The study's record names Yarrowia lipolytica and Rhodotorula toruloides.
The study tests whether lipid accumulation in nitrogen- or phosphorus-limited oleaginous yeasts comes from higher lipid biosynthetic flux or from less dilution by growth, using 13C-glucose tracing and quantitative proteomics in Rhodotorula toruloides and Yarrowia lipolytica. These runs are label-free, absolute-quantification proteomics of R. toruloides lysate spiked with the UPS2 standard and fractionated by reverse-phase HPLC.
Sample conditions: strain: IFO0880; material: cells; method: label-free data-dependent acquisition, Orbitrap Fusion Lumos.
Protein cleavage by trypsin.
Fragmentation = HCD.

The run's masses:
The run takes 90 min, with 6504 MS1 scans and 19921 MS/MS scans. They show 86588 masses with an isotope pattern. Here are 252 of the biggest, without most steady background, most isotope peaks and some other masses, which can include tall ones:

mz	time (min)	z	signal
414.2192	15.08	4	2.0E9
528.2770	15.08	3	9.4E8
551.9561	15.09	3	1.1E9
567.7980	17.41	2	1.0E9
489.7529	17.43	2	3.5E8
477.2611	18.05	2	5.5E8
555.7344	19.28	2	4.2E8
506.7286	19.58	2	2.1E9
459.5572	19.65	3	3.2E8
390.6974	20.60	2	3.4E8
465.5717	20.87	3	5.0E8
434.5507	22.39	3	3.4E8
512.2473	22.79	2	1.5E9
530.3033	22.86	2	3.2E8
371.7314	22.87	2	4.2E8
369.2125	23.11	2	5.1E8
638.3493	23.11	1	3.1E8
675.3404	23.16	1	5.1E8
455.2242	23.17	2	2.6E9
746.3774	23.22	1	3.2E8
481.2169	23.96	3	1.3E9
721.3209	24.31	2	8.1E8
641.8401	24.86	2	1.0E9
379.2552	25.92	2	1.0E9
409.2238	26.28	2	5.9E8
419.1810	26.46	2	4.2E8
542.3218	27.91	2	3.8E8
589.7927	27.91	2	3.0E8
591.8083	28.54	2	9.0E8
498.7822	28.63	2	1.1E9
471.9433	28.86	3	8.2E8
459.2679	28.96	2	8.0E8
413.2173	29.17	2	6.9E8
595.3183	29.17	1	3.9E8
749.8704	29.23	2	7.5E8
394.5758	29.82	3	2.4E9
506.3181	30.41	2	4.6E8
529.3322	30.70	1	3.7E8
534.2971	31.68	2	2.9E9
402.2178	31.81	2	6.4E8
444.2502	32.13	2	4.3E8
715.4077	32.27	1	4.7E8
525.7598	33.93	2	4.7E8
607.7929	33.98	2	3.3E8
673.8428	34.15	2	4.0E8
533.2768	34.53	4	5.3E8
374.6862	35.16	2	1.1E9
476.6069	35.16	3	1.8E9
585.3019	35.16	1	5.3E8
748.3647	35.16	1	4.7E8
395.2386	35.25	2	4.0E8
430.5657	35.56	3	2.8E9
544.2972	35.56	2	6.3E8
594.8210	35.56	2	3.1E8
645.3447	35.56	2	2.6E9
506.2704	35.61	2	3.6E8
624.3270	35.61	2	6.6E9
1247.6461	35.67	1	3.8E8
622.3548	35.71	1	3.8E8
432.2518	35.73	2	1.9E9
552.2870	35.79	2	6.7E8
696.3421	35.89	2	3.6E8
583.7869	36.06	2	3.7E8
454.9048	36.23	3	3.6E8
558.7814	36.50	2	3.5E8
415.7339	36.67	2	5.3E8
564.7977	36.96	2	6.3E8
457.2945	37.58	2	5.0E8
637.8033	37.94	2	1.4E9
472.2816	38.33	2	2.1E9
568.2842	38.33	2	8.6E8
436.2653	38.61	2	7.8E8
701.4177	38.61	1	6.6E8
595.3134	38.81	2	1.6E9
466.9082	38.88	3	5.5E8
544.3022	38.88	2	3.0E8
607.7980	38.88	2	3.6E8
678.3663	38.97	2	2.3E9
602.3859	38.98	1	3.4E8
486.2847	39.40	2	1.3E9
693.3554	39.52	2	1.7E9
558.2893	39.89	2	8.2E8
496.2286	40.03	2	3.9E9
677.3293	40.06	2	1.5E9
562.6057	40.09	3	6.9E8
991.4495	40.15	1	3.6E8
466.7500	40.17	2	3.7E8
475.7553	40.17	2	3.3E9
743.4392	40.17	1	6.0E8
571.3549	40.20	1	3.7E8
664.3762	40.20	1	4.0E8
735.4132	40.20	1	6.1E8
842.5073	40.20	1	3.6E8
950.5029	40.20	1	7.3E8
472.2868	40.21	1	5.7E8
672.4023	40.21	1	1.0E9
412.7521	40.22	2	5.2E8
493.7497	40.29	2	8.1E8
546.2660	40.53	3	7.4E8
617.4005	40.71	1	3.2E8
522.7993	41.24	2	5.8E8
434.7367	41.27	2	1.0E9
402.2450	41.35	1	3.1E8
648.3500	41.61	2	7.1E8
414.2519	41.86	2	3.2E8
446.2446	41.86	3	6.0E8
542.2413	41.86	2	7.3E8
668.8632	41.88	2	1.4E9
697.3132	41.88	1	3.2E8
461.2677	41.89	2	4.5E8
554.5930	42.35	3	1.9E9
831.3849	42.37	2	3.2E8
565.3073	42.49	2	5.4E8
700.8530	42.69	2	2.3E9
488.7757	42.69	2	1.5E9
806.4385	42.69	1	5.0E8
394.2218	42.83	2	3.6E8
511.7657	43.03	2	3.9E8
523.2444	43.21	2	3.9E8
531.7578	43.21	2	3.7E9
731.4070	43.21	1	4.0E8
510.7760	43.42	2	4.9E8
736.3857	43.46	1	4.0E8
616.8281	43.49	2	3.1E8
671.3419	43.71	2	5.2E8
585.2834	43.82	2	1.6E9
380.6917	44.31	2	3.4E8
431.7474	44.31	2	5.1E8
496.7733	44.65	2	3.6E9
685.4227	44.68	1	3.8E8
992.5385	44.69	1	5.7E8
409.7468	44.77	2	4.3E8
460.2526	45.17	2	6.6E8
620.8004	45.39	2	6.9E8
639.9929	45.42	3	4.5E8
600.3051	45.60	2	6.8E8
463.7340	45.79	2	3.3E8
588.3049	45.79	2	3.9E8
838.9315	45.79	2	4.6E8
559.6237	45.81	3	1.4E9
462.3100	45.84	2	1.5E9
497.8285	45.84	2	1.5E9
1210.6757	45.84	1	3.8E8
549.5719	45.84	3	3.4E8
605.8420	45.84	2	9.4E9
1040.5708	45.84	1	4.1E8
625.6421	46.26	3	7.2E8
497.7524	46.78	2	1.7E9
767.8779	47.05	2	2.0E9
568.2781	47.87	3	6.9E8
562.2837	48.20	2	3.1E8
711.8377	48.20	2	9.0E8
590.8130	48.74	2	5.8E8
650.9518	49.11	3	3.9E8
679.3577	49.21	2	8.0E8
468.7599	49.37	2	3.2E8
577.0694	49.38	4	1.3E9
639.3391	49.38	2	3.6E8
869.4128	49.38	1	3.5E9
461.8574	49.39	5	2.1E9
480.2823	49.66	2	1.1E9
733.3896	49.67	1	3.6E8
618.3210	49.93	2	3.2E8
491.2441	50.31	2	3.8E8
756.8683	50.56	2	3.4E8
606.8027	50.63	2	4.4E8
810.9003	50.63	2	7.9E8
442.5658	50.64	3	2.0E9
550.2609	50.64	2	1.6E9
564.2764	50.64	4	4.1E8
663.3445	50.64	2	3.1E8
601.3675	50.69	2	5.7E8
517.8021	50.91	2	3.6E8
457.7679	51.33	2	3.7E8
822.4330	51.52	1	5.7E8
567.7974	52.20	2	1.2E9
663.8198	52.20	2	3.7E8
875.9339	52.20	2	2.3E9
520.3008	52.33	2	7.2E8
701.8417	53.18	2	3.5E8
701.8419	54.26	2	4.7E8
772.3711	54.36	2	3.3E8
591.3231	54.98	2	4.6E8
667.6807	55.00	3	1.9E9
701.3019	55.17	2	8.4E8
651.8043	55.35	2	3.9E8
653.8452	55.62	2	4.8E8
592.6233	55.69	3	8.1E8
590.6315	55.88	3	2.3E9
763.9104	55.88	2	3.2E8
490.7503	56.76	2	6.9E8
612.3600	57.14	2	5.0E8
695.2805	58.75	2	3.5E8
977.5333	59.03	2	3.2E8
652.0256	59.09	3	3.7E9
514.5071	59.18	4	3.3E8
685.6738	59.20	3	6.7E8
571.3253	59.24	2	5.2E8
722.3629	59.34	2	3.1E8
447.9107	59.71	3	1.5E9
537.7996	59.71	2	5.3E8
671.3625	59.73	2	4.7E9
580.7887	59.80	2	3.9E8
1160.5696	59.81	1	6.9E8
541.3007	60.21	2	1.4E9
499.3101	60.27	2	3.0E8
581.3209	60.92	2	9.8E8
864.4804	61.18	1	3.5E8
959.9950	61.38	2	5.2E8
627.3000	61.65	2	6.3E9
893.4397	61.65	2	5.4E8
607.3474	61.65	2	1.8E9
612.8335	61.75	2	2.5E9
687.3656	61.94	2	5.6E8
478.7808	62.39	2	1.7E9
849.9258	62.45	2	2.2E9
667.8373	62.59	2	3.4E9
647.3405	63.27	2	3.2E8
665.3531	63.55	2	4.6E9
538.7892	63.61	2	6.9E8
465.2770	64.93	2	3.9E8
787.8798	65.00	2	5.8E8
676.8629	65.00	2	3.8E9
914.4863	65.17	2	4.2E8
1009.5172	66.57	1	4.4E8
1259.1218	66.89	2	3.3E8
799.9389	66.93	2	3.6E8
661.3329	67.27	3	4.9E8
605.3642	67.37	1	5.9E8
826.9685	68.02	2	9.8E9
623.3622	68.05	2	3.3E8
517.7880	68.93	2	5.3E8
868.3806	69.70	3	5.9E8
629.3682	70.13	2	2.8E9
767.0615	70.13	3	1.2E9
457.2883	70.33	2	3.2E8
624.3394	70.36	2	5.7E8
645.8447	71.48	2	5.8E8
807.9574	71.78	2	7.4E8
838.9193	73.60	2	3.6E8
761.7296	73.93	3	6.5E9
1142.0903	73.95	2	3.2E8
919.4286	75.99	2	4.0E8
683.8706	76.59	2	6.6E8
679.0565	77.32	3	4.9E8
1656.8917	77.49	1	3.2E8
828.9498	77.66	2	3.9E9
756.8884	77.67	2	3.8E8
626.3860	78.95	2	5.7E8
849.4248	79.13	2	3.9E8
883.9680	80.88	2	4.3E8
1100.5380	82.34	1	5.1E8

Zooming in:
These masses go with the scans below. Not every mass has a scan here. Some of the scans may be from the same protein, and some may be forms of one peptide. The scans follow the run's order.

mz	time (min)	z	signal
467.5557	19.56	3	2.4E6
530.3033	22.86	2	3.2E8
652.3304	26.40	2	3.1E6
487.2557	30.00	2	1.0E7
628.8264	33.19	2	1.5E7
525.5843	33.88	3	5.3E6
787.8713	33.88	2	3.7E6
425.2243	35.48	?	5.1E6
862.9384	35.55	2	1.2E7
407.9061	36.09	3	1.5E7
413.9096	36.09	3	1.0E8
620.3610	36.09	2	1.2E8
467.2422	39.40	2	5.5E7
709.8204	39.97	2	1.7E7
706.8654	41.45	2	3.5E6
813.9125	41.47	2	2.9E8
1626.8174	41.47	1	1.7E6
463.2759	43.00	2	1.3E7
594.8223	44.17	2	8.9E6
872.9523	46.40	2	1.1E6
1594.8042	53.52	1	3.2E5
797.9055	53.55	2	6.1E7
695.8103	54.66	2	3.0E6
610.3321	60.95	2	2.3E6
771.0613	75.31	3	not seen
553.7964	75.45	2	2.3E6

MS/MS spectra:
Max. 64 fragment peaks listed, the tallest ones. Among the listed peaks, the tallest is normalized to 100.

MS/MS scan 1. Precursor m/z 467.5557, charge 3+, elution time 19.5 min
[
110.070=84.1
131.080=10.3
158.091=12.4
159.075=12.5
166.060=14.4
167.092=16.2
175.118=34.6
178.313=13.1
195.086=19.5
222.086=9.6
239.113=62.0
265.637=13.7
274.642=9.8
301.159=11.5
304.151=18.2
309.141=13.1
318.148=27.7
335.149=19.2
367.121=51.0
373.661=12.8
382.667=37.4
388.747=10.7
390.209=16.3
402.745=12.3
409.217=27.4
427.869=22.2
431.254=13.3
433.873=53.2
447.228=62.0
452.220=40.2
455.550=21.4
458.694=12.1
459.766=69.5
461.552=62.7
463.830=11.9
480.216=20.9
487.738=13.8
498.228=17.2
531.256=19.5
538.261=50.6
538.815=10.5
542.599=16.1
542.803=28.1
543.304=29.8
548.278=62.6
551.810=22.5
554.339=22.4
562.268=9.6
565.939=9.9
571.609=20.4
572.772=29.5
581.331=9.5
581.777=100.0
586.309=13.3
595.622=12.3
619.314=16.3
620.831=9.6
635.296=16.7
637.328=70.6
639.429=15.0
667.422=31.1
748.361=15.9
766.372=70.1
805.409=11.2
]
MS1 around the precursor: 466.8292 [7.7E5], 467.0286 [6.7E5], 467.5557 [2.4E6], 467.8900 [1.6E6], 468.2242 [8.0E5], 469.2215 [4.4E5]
Leading candidate: THTSAHEVESFR
Conf.: 99%
From: Phenylalanine--tRNA ligase, mitochondrial (FGENESH: predicted gene_3.572, A0A0K3CCH3)
Assigned peaks: Imm-H 110.07, internal-SA-28 131.08, y1-17 158.09, internal-SA 159.08, y1 175.12, b2 239.11, b6-18^2 309.14, b6^2 318.15, b7-18^2 373.66, b7^2 382.67, y3 409.22, y11^3 433.87, y7^2 452.22, parent-18^3 461.55, b5-18 480.22, y8^2 487.74, b5 498.23, y9^2 531.26, y4 538.26, y10-18^2 572.77, y10^2 581.78, y5-18 619.31, b6 635.30, y5 637.33, y6-18 748.36, y6 766.37

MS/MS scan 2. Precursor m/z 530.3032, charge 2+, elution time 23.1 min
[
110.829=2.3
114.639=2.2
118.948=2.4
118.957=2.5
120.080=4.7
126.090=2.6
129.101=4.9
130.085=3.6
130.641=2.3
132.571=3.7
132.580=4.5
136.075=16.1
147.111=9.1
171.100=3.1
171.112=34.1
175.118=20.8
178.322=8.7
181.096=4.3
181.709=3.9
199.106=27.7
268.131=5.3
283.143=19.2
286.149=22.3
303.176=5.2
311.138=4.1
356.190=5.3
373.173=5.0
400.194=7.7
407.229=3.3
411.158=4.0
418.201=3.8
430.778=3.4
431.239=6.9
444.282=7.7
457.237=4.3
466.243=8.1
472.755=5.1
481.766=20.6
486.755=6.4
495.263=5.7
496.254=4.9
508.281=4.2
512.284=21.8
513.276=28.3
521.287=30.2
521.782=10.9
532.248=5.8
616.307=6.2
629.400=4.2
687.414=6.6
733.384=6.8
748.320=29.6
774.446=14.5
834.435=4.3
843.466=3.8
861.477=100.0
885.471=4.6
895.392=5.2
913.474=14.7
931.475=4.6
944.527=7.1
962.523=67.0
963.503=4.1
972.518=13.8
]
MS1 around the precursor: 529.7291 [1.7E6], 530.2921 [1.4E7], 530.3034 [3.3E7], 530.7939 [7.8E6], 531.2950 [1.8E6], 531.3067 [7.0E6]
Leading candidate: no reliable match

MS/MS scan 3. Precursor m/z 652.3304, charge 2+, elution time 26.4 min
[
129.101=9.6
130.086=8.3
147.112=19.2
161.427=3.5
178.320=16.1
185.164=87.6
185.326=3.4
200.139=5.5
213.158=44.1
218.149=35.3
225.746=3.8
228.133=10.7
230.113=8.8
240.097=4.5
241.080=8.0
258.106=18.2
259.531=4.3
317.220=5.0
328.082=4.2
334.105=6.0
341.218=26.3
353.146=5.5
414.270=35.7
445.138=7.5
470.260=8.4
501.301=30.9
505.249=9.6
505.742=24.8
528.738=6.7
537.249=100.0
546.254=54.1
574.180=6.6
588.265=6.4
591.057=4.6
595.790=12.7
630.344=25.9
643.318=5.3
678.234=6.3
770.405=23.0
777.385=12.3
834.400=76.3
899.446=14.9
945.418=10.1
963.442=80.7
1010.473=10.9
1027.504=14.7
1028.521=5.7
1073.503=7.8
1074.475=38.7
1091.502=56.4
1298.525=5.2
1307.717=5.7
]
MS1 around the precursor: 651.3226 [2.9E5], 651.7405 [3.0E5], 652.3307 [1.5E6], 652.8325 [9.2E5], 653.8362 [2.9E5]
Leading candidate: LVQEGM(+15.99)ESPVAK
Conf.: 99%
From: Mitochondrial import inner membrane translocase subunit TIM22 (RHTO0S_10e04434g, A0A061B541)
Assigned peaks: y1-18 129.10, y1-17 130.09, y1 147.11, a2 185.16, y2-18 200.14, b2 213.16, y2 218.15, internal-VQ 228.13, internal-QE-28 230.11, internal-QE-18 240.10, internal-QE 258.11, y3 317.22, internal-EGM(+15.99) 334.11, b3 341.22, y4 414.27, b4 470.26, y5 501.30, y10-18^2 537.25, y10^2 546.25, y11^2 595.79, y6 630.34, parent-18^2 643.32, y8-64 770.41, y7 777.39, y8 834.40, y9-64 899.45, y9 963.44, y10-64 1027.50, y10-18 1073.50, y10-17 1074.48, y10 1091.50

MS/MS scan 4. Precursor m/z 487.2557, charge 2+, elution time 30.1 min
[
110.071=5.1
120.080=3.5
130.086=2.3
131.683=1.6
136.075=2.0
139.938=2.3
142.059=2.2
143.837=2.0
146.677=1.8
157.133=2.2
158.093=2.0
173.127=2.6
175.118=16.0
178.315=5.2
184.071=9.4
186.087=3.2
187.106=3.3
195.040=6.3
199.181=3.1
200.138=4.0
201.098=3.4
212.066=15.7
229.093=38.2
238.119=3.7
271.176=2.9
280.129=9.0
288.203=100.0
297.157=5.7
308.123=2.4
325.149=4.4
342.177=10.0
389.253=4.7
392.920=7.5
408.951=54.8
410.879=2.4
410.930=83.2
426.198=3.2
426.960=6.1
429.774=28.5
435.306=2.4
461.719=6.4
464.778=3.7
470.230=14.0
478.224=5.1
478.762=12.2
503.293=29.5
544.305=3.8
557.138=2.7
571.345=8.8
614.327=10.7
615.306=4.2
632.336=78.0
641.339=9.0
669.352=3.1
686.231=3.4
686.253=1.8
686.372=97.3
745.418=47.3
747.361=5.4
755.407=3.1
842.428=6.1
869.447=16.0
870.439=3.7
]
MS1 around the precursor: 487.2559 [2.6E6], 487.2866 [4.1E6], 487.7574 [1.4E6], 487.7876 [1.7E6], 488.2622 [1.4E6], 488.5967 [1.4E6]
Leading candidate: NNIENTLR
Conf.: 99%
From: Prefoldin subunit 1 (Rt10032_c02g1006, A0A511K9H8)
Assigned peaks: y1-17 158.09, y1 175.12, a2 201.10, b2-17 212.07, b2 229.09, y2-17 271.18, y2 288.20, b3-17 325.15, b3 342.18, y3 389.25, y4 503.29, y5-18 614.33, y5-17 615.31, y5 632.34, y6 745.42, y7-17 842.43

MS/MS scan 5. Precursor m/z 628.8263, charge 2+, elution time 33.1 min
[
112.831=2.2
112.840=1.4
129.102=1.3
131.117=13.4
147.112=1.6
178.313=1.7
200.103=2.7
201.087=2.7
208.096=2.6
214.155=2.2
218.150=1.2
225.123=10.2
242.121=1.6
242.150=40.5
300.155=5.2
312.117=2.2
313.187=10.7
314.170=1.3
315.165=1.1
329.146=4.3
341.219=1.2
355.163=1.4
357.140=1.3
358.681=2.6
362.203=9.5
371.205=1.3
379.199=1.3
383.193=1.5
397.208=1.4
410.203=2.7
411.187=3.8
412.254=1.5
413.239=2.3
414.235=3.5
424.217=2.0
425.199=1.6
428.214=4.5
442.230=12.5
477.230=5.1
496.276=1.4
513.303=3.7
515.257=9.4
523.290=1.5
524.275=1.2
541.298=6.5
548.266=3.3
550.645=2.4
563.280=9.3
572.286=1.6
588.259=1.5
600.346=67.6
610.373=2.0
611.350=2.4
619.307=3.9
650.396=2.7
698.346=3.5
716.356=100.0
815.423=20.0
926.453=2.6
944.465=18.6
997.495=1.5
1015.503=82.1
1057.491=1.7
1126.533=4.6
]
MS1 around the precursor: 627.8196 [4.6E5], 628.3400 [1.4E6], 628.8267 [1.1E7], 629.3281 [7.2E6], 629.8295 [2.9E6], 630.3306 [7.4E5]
Leading candidate: LQAEVPAADGSAK
Conf.: 99%
From: Putative tRNA (cytidine(32)/guanosine(34)-2'-O)-methyltransferase (AAT19DRAFT_10315, A0A2T0A0B9)
Assigned peaks: y1-18 129.10, y1 147.11, internal-QA 200.10, internal-AE 201.09, a2 214.16, y2 218.15, b2-17 225.12, b2 242.15, internal-AEV 300.16, b3 313.19, internal-QAE 329.15, internal-PAAD 355.16, y8^2 358.68, y4 362.20, internal-AEVP 397.21, a4 414.24, b4-18 424.22, b4-17 425.20, internal-QAEV 428.21, b4 442.23, y5 477.23, a5 513.30, b5-18 523.29, b5-17 524.28, b5 541.30, y6 548.27, y12-18^2 563.28, y12^2 572.29, y7 619.31, y8-18 698.35, y8 716.36, y9 815.42, y10-18 926.45, y10 944.47, y11-18 997.50, y11 1015.50, y12-17 1126.53

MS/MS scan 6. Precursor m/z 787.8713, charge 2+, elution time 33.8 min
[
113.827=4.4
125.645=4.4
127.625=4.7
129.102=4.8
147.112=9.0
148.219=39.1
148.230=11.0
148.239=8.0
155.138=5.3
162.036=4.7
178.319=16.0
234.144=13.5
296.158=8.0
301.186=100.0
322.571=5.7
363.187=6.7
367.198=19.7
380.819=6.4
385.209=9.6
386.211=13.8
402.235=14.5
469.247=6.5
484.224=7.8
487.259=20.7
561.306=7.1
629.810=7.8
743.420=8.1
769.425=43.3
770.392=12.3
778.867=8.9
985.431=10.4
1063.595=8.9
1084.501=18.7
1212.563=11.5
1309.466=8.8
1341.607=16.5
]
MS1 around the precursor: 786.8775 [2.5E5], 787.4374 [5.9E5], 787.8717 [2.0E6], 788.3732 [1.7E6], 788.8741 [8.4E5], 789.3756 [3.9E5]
Leading candidate: RWQAAC(+125.05)SGVQESK
Conf.: 90%
From: ubiquitinyl hydrolase 1 (FGENESH: predicted gene_1.391, A0A0K3C7S1)
Assigned peaks: y1-18 129.10, y1 147.11, y2 234.14, y3 363.19, parent-18^2 778.87, b8 985.43, b9 1084.50, b10 1212.56, b11 1341.61

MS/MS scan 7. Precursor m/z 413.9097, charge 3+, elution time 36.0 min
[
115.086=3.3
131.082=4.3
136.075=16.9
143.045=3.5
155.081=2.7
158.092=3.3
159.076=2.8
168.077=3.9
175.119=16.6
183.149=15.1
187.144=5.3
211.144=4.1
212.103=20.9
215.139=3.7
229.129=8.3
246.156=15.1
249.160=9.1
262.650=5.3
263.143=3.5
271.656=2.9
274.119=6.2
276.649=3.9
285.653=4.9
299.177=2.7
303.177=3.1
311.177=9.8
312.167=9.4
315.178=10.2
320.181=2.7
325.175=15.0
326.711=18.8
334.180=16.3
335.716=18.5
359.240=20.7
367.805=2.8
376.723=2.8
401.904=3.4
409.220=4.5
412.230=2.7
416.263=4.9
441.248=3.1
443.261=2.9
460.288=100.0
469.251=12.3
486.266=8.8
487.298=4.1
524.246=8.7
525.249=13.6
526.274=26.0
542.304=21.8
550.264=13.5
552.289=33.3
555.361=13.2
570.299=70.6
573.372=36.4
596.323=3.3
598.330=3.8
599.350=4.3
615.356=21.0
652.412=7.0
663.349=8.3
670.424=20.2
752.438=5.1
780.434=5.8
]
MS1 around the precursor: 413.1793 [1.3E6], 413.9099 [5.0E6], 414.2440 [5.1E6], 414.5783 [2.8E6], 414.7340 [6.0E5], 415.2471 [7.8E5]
Leading candidate: SARPGTPLTLAR
Conf.: 99%
From: Elongation factor Ts, mitochondrial (FGENESH: predicted gene_17.84, A0A0K3CS77)
Assigned peaks: a2 131.08, internal-PG 155.08, b3^2 158.09, b2 159.08, y1 175.12, internal-PL-28 183.15, internal-LT-28 187.14, internal-PL 211.14, internal-LT 215.14, y2-17 229.13, y2 246.16, b6-18^2 276.65, b6^2 285.65, b3 315.18, b7-18^2 325.18, y6-18^2 326.71, b7^2 334.18, y6^2 335.72, y3 359.24, b4 412.23, b9^2 441.25, y4-17 443.26, y4 460.29, b5 469.25, a6 542.30, b6-18 552.29, y5-18 555.36, b6 570.30, y5 573.37, y6-18 652.41, y6 670.42, a8 752.44, b8 780.43

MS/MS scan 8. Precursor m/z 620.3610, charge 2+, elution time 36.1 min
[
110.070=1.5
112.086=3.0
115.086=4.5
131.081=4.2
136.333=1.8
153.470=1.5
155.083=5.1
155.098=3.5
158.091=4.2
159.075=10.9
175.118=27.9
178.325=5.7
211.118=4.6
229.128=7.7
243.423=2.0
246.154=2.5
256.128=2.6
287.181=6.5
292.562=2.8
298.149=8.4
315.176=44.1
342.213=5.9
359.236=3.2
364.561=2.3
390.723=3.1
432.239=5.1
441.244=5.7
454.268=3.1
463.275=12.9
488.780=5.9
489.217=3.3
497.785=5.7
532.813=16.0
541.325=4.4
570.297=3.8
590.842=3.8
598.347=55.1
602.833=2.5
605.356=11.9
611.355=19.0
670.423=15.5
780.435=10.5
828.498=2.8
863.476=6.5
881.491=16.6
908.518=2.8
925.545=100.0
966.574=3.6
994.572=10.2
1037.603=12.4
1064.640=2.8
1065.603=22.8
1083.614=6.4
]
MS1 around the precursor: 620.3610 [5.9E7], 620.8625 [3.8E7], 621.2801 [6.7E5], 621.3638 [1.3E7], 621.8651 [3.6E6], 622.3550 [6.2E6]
The same neutral mass as scan 7, at another charge and at about the same time. The peaks in common include that scan's b3, b6, b8, b9^2, y1, y2, y3 and y6.
Leading candidate: SARPGTPLTLAR
Conf.: 99%
From: Elongation factor Ts, mitochondrial (FGENESH: predicted gene_17.84, A0A0K3CS77)
Assigned peaks: Imm-R-17 112.09, a2 131.08, y1-17 158.09, b2 159.08, y1 175.12, y2-17 229.13, y2 246.15, internal-PGT 256.13, a3 287.18, b3-17 298.15, b3 315.18, y3-17 342.21, y3 359.24, b8^2 390.72, b9-18^2 432.24, b9^2 441.24, y9-18^2 454.27, y9^2 463.28, b10-18^2 488.78, b10^2 497.79, y10-17^2 532.81, y10^2 541.33, b6 570.30, parent-18^2 611.36, y6 670.42, b8 780.44, y8 828.50, b9-18 863.48, b9 881.49, y9-17 908.52, y9 925.55, a10 966.57, b10 994.57, a11 1037.60, b11 1065.60

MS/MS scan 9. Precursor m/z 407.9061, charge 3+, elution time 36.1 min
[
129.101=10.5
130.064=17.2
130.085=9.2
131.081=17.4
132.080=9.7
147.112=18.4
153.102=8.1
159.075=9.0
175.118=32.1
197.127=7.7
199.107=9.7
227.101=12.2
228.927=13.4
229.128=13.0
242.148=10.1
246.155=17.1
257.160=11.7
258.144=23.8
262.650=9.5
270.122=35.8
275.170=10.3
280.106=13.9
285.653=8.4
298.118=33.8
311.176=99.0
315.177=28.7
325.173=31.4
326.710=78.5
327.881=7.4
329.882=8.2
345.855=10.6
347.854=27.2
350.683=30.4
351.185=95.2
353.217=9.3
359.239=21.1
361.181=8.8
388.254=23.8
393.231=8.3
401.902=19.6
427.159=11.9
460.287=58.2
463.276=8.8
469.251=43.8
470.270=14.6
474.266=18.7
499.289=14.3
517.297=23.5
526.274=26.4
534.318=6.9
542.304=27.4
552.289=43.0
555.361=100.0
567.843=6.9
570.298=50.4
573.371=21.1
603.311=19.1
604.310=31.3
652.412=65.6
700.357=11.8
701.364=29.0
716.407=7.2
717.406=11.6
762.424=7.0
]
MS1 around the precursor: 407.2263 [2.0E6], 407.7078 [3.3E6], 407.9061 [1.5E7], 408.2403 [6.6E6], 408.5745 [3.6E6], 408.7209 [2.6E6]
Leading candidate: not identified

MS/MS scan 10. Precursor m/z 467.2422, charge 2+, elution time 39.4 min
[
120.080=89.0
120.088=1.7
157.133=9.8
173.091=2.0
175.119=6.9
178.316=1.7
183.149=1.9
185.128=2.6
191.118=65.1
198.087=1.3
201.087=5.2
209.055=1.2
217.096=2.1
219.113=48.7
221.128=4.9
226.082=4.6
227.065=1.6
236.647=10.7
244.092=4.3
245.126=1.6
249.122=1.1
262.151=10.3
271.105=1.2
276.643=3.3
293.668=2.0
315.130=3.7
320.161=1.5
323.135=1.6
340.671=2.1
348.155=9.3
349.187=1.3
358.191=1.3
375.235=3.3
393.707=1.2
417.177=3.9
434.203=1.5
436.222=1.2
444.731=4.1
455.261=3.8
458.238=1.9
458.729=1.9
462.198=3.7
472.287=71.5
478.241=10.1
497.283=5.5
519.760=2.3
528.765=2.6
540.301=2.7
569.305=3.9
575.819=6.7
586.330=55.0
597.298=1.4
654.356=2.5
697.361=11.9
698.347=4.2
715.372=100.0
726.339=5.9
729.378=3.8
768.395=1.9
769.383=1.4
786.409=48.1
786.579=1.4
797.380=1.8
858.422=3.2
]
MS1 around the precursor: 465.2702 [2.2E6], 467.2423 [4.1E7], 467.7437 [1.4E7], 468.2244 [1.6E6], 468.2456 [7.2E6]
Leading candidate: FAENPLSR
Conf.: 99%
From: mitochondrial intermediate peptidase (AAT19DRAFT_10738, A0A2S9ZZK0)
Assigned peaks: Imm-F 120.08, internal-AE-28 173.09, y1 175.12, a2 191.12, internal-AE 201.09, b2 219.11, internal-EN-18 226.08, y4^2 236.65, internal-EN 244.09, y2-17 245.13, y2 262.15, y5^2 293.67, internal-AEN 315.13, a3 320.16, b3 348.16, y6-18^2 349.19, y6^2 358.19, y3 375.24, y7^2 393.71, a4 434.20, y4-17 455.26, parent-18^2 458.24, parent-17^2 458.73, b4 462.20, y4 472.29, y5-17 569.31, y5 586.33, y6-18 697.36, y6-17 698.35, y6 715.37, y7-18 768.40, y7-17 769.38, y7 786.41

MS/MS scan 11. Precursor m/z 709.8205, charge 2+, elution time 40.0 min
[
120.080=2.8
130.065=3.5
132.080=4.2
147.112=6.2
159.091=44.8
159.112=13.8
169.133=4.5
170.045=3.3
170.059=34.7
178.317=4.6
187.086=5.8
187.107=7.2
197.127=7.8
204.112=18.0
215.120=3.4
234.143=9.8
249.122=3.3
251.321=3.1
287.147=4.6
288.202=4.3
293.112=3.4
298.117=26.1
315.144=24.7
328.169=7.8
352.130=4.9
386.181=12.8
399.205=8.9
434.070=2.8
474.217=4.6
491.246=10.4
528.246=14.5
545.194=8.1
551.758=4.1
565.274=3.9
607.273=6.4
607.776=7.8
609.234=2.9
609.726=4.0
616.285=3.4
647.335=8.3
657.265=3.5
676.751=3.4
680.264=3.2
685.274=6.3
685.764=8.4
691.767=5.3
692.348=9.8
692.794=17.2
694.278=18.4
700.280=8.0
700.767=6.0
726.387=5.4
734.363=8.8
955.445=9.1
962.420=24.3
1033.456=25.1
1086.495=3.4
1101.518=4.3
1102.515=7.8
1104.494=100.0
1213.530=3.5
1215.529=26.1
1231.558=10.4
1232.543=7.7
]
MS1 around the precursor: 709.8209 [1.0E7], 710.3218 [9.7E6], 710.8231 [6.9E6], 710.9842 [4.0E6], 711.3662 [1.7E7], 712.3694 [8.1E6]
Leading candidate: WQAAC(+125.05)SGVQESK
Conf.: 99%
From: ubiquitinyl hydrolase 1 (FGENESH: predicted gene_1.391, A0A0K3C7S1)
Assigned peaks: y1 147.11, Imm-W 159.09, y2 234.14, a2 287.15, b2-17 298.12, b2 315.14, b3 386.18, y4-17 474.22, y4 491.25, y11-18^2 607.78, y6 647.34, b5 685.27, y7 734.36, y8 962.42, y9 1033.46, y10 1104.49, y11-17 1215.53, y11 1232.54

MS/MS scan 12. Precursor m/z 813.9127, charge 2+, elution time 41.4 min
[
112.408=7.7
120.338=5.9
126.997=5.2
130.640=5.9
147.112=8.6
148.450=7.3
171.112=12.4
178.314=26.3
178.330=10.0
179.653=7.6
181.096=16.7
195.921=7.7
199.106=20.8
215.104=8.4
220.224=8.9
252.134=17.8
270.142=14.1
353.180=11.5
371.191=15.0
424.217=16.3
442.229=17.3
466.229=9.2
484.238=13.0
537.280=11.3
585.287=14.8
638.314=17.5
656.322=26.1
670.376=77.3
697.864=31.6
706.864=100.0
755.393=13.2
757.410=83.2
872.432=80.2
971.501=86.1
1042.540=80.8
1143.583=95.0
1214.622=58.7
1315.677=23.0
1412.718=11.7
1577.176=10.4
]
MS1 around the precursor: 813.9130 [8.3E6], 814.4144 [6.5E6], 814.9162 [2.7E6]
Leading candidate: VDPTATAVDSPPETVK
Conf.: 99%
From: Elongation factor Ts, mitochondrial (FGENESH: predicted gene_17.84, A0A0K3CS77)
Assigned peaks: y1 147.11, internal-AV 171.11, internal-PT-18 181.10, internal-PT 199.11, b2 215.10, internal-PTA-18 252.13, internal-PTA 270.14, internal-PTAT 371.19, internal-PTATA 442.23, b5-18 466.23, b5 484.24, b6 585.29, b7-18 638.31, b7 656.32, y6 670.38, y14-18^2 697.86, y14^2 706.86, b8 755.39, y7 757.41, y8 872.43, y9 971.50, y10 1042.54, y11 1143.58, y12 1214.62, y13 1315.68, y14 1412.72

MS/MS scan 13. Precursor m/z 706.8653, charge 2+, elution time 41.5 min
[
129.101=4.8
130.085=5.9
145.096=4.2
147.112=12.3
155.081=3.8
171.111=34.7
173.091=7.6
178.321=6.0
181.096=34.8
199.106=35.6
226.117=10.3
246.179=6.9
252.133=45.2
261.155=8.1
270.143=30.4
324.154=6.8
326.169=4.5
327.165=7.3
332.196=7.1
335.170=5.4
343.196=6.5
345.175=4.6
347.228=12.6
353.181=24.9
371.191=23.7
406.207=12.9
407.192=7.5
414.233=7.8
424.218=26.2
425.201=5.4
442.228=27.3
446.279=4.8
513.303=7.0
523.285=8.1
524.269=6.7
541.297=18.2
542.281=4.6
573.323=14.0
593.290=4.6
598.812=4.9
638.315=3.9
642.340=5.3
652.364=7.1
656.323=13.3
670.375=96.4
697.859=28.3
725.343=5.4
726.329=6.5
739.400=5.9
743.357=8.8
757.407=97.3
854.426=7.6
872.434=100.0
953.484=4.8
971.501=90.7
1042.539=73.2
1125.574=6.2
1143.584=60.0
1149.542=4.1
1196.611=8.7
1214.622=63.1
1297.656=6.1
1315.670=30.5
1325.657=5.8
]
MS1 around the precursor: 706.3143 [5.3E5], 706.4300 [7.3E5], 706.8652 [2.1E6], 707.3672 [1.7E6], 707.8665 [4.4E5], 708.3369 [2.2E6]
Compared with scan 12, this peptide measures about 214.09 Da lighter. The two peak together, so the shorter may have broken off the longer in the ion source. Shared peaks include that scan's y6, y7, y8, y9, y10, y11, y12 and y13. Shifted by that mass: that scan's b5 to 270.14 (b3 here), b6 to 371.19 (b4 here), b7 to 442.23 (b5 here), b8 to 541.30 (b6 here).
Leading candidate: PTATAVDSPPETVK
Conf.: 99%
From: Elongation factor Ts, mitochondrial (FGENESH: predicted gene_17.84, A0A0K3CS77)
Assigned peaks: y1-18 129.10, y1-17 130.09, internal-TA-28 145.10, y1 147.11, internal-TA-18 155.08, a2 171.11, internal-TA 173.09, b2-18 181.10, b2 199.11, y2 246.18, b3-18 252.13, b3 270.14, internal-PPE 324.15, a4 343.20, internal-TATA 345.18, y3 347.23, b4-18 353.18, b4 371.19, a5 414.23, b5-18 424.22, internal-PPET 425.20, b5 442.23, a6 513.30, b6-18 523.29, internal-PPETV 524.27, b6 541.30, y5 573.32, y12-18^2 598.81, b7-18 638.32, y6-18 652.36, b7 656.32, y6 670.38, parent-18^2 697.86, b8-18 725.34, y7-18 739.40, b8 743.36, y7 757.41, y8-18 854.43, y8 872.43, y9-18 953.48, y9 971.50, y10 1042.54, y11-18 1125.57, y11 1143.58, b12-18 1149.54, y12-18 1196.61, y12 1214.62, y13-18 1297.66, y13 1315.67

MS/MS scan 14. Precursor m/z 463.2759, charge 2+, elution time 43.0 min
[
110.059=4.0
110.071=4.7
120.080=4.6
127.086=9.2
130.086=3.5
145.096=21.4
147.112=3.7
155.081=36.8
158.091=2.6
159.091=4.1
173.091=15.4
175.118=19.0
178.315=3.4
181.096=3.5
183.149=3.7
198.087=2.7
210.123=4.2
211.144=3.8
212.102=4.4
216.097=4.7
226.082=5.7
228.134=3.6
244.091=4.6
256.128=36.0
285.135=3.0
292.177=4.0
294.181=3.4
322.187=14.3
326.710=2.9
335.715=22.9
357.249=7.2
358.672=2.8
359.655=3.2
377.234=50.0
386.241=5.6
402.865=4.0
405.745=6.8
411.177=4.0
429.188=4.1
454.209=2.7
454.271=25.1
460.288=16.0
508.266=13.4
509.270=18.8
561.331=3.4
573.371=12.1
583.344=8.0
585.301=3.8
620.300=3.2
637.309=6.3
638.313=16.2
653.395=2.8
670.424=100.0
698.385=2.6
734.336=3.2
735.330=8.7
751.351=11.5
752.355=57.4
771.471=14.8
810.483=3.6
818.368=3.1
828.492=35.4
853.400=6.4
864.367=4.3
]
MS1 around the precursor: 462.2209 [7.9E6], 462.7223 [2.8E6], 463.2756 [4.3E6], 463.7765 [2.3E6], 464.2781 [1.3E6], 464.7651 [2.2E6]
Against scan 7, the neutral mass is about 314.17 Da lighter. The peaks in common include scan 7's y1, y4, y5, y6 and y6^2. Moved by the same mass: scan 7's b5 to 155.08 (b2 here), b6 to 256.13 (b3 here).
Leading candidate: PGTPLTLAR
Conf.: 99%
From: Elongation factor Ts, mitochondrial (FGENESH: predicted gene_17.84, A0A0K3CS77)
Assigned peaks: a2 127.09, b2 155.08, y1-17 158.09, y1 175.12, internal-PL-28 183.15, internal-PL 211.14, a3 228.13, b3 256.13, y6-18^2 326.71, y6^2 335.72, y7-18^2 377.23, y7^2 386.24, y8-18^2 405.75, parent-18^2 454.27, y4 460.29, y5 573.37, y6-17 653.40, y6 670.42, y7 771.47, y8-18 810.48, y8 828.49

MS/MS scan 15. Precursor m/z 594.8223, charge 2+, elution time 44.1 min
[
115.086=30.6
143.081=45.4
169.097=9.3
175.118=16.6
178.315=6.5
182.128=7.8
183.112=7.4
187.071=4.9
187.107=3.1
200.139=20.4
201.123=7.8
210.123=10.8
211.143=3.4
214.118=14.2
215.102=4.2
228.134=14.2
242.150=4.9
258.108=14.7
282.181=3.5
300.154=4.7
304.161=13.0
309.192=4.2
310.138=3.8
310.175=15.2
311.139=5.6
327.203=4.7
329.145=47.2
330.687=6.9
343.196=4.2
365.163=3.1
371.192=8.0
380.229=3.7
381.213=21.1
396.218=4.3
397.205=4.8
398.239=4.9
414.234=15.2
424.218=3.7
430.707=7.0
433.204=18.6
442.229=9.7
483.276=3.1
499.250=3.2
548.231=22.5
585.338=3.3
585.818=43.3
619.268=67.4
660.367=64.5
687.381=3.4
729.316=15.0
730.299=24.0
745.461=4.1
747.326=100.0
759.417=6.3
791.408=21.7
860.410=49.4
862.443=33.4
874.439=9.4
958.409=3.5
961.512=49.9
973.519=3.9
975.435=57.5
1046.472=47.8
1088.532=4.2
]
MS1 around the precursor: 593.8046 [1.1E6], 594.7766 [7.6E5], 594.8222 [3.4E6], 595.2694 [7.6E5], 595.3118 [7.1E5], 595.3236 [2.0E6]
Leading candidate: QVVAMPTTSVR
Conf.: 99%
From: Elongation factor Ts, mitochondrial (FGENESH: predicted gene_17.84, A0A0K3CS77)
Assigned peaks: y1 175.12, a2 200.14, b2-18 210.12, b2 228.13, internal-PTT 300.15, b3-18 309.19, b3-17 310.18, b3 327.20, y6^2 330.69, b4-18 380.23, b4-17 381.21, b4 398.24, parent-18^2 585.82, y6 660.37, y7 791.41, y8 862.44, y9 961.51

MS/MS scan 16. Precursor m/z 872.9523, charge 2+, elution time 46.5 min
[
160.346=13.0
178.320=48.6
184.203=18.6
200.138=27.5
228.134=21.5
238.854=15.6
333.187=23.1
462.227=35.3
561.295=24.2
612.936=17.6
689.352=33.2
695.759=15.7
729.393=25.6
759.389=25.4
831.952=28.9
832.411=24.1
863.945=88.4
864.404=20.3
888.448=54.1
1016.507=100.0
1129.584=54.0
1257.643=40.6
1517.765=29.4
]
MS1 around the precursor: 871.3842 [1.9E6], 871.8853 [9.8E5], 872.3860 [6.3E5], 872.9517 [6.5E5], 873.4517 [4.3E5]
Leading candidate: QVLM(+15.99)QLQAQQVEASR
Conf.: 99%
From: Prefoldin subunit 1 (Rt10032_c02g1006, A0A511K9H8)
Assigned peaks: a2 200.14, b2 228.13, y3 333.19, y4 462.23, y5 561.30, y6 689.35, b6 729.39, y13^2 759.39, parent-18^2 863.95, y8 888.45, y9 1016.51, y10 1129.58, y11 1257.64, y13 1517.77

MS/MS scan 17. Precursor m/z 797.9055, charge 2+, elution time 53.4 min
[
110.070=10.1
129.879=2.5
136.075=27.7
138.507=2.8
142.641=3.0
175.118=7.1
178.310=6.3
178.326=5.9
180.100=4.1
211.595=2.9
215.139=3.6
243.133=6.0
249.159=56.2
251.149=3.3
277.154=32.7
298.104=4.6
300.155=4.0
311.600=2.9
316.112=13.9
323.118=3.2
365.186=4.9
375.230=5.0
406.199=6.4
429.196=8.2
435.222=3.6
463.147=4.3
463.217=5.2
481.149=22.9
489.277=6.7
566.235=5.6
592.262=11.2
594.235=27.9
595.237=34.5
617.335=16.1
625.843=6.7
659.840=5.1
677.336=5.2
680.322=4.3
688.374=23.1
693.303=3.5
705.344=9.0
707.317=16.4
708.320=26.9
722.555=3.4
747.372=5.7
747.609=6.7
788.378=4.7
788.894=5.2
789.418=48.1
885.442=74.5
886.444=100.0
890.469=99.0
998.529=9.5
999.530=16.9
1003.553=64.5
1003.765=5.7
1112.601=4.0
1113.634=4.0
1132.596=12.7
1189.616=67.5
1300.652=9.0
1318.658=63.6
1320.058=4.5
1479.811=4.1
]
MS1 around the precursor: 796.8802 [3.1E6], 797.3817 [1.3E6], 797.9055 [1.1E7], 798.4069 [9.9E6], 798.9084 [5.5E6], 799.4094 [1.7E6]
Leading candidate: YLEGEITTAQNSLR
Conf.: 99%
From: Prefoldin subunit 1 (Rt10032_c02g1006, A0A511K9H8)
Assigned peaks: Imm-Y 136.08, y1 175.12, internal-IT 215.14, internal-LE 243.13, a2 249.16, b2 277.15, internal-EGE-18 298.10, internal-LEG 300.16, internal-EGE 316.11, y3 375.23, b3 406.20, internal-LEGE 429.20, a4 435.22, b4 463.22, y4 489.28, b5 592.26, y5 617.34, y12^2 659.84, y6 688.37, b6 705.34, b7-18 788.38, parent-18^2 788.89, y7 789.42, y8 890.47, y9 1003.55, y10 1132.60, y11 1189.62, y12-18 1300.65, y12 1318.66

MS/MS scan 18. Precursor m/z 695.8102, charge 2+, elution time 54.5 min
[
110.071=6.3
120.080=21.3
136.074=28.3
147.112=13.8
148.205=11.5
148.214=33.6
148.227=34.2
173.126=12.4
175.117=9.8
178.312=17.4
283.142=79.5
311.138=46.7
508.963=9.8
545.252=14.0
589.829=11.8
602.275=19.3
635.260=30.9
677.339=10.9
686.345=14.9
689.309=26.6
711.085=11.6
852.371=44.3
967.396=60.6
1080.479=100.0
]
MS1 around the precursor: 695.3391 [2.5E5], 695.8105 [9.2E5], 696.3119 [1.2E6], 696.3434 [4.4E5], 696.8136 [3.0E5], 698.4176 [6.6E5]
Leading candidate: no peptide assigned

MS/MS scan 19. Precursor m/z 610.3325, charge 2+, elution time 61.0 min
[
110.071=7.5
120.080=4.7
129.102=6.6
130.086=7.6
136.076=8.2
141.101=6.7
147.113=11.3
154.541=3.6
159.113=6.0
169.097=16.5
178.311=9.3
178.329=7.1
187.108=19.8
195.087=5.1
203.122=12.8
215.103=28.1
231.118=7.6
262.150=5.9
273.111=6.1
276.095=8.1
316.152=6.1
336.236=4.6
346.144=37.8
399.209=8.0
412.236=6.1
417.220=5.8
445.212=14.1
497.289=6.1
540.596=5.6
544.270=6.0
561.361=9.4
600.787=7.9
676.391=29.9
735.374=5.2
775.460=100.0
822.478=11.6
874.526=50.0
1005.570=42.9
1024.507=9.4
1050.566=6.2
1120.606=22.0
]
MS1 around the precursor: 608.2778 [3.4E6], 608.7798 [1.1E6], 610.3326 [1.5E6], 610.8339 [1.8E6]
Leading candidate: VDMVVDTTLVK
Conf.: 99%
From: BY PROTMAP: gi|472583522|gb|EMS21155.1| TGF beta receptor associated protein [Rhodosporidium toruloides NP11] gi|647396884|emb|CDR39543.1| RHTO0S04e06238g1_1 [Rhodosporidium toruloides] (FGENESH: predicted gene_1.260, A0A0K3C490)
Assigned peaks: y1-18 129.10, y1-17 130.09, y1 147.11, a2 187.11, internal-MV-28 203.12, b2 215.10, internal-MV 231.12, internal-VDT 316.15, b3 346.14, a4 417.22, b4 445.21, b5 544.27, y5 561.36, y6 676.39, y7 775.46, y8 874.53, y9 1005.57, y10 1120.61

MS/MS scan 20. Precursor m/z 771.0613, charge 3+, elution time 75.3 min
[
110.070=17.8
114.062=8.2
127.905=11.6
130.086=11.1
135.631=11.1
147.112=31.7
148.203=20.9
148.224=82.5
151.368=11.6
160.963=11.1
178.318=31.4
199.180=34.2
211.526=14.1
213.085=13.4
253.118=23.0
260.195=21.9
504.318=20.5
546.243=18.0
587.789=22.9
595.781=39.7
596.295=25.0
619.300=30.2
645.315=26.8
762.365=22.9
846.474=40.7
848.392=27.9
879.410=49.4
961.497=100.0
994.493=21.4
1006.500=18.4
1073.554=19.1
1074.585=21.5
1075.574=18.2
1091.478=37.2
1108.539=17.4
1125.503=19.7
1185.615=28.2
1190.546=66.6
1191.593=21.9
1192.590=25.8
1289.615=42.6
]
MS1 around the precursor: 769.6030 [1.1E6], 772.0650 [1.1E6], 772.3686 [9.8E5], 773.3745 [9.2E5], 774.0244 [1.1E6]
Leading candidate: no confident match

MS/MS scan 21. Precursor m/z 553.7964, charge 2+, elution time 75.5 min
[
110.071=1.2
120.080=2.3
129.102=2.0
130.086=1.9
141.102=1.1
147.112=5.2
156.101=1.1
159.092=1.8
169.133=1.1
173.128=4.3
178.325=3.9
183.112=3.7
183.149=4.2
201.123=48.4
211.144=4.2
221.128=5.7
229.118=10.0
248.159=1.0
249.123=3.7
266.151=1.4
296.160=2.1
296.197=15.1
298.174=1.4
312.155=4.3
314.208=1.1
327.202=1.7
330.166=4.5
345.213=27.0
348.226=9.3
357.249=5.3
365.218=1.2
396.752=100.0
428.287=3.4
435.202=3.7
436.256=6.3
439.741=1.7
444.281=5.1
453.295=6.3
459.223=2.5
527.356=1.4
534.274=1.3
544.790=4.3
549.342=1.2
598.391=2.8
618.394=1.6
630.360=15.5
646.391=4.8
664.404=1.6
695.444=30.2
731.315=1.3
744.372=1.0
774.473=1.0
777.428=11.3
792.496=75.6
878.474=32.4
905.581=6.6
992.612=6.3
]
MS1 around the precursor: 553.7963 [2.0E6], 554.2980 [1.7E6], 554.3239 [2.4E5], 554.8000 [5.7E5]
Leading candidate: DITFWVPTK
Conf.: 99%
From: Phenylalanine--tRNA ligase, mitochondrial (FGENESH: predicted gene_3.572, A0A0K3CCH3)
Assigned peaks: Imm-F 120.08, y1-18 129.10, y1-17 130.09, y1 147.11, Imm-W 159.09, a2 201.12, b2 229.12, y2 248.16, internal-VPT 298.17, b3-18 312.16, y3-18 327.20, b3 330.17, y3 345.21, internal-TFW 435.20, y7^2 439.74, y4 444.28, b4-18 459.22, parent-18^2 544.79, y5 630.36, b6-18 744.37, y6 777.43, y7 878.47

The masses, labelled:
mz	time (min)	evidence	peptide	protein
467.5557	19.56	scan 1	THTSAHEVESFR	Phenylalanine--tRNA ligase, mitochondrial (A0A0K3CCH3)
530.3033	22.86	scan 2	unlabelled	-
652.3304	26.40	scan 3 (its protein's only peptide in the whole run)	LVQEGM(+15.99)ESPVAK	Mitochondrial import inner membrane translocase subunit TIM22 (A0A061B541) (rests on one peptide)
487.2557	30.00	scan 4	NNIENTLR	Prefoldin subunit 1 (A0A511K9H8)
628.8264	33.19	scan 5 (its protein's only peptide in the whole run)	LQAEVPAADGSAK	Putative tRNA (cytidine(32)/guanosine(34)-2'-O)-methyltransferase (A0A2T0A0B9) (rests on one peptide)
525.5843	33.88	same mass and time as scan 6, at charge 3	RWQAAC(+125.05)SGVQESK	ubiquitinyl hydrolase 1 (A0A0K3C7S1)
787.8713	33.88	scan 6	RWQAAC(+125.05)SGVQESK	ubiquitinyl hydrolase 1 (A0A0K3C7S1)
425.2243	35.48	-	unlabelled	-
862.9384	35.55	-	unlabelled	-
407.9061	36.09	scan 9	unlabelled	-
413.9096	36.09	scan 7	SARPGTPLTLAR	Elongation factor Ts, mitochondrial (A0A0K3CS77)
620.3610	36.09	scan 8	SARPGTPLTLAR	Elongation factor Ts, mitochondrial (A0A0K3CS77)
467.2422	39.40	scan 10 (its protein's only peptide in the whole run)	FAENPLSR	mitochondrial intermediate peptidase (A0A2S9ZZK0) (rests on one peptide)
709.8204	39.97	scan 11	WQAAC(+125.05)SGVQESK	ubiquitinyl hydrolase 1 (A0A0K3C7S1)
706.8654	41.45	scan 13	PTATAVDSPPETVK	Elongation factor Ts, mitochondrial (A0A0K3CS77)
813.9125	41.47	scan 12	VDPTATAVDSPPETVK	Elongation factor Ts, mitochondrial (A0A0K3CS77)
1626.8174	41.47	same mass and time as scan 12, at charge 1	VDPTATAVDSPPETVK	Elongation factor Ts, mitochondrial (A0A0K3CS77)
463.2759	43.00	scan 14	PGTPLTLAR	Elongation factor Ts, mitochondrial (A0A0K3CS77)
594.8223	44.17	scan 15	QVVAMPTTSVR	Elongation factor Ts, mitochondrial (A0A0K3CS77)
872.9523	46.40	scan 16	QVLM(+15.99)QLQAQQVEASR	Prefoldin subunit 1 (A0A511K9H8)
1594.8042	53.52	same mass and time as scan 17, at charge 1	YLEGEITTAQNSLR	Prefoldin subunit 1 (A0A511K9H8)
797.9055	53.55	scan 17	YLEGEITTAQNSLR	Prefoldin subunit 1 (A0A511K9H8)
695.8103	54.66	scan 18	unlabelled	-
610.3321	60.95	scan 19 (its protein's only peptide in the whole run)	VDMVVDTTLVK	BY PROTMAP: gi|472583522|gb|EMS21155.1| TGF beta receptor associated protein [Rhodosporidium toruloides NP11] gi|647396884|emb|CDR39543.1| RHTO0S04e06238g1_1 [Rhodosporidium toruloides] (A0A0K3C490) (rests on one peptide)
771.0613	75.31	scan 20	unlabelled	-
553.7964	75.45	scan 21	DITFWVPTK	Phenylalanine--tRNA ligase, mitochondrial (A0A0K3CCH3)

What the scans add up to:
- Scans 1 and 21: 2 peptides of Phenylalanine--tRNA ligase, mitochondrial (FGENESH: predicted gene_3.572, A0A0K3CCH3). These scans cover residues 165-176 and 395-403 of its 484 residues.
- Scans 4, 16 and 17: 3 peptides of Prefoldin subunit 1 (Rt10032_c02g1006, A0A511K9H8). These scans cover residues 7-21, 73-80 and 99-112 of its 122 residues.
- Scans 6 and 11: 2 peptides of ubiquitinyl hydrolase 1 (FGENESH: predicted gene_1.391, A0A0K3C7S1). These scans cover residues 166-178 of its 1438 residues.
- Scans 7, 8, 12, 13, 14 and 15: 5 peptides of Elongation factor Ts, mitochondrial (FGENESH: predicted gene_17.84, A0A0K3CS77). These scans cover residues 53-64, 185-200 and 288-298 of its 645 residues.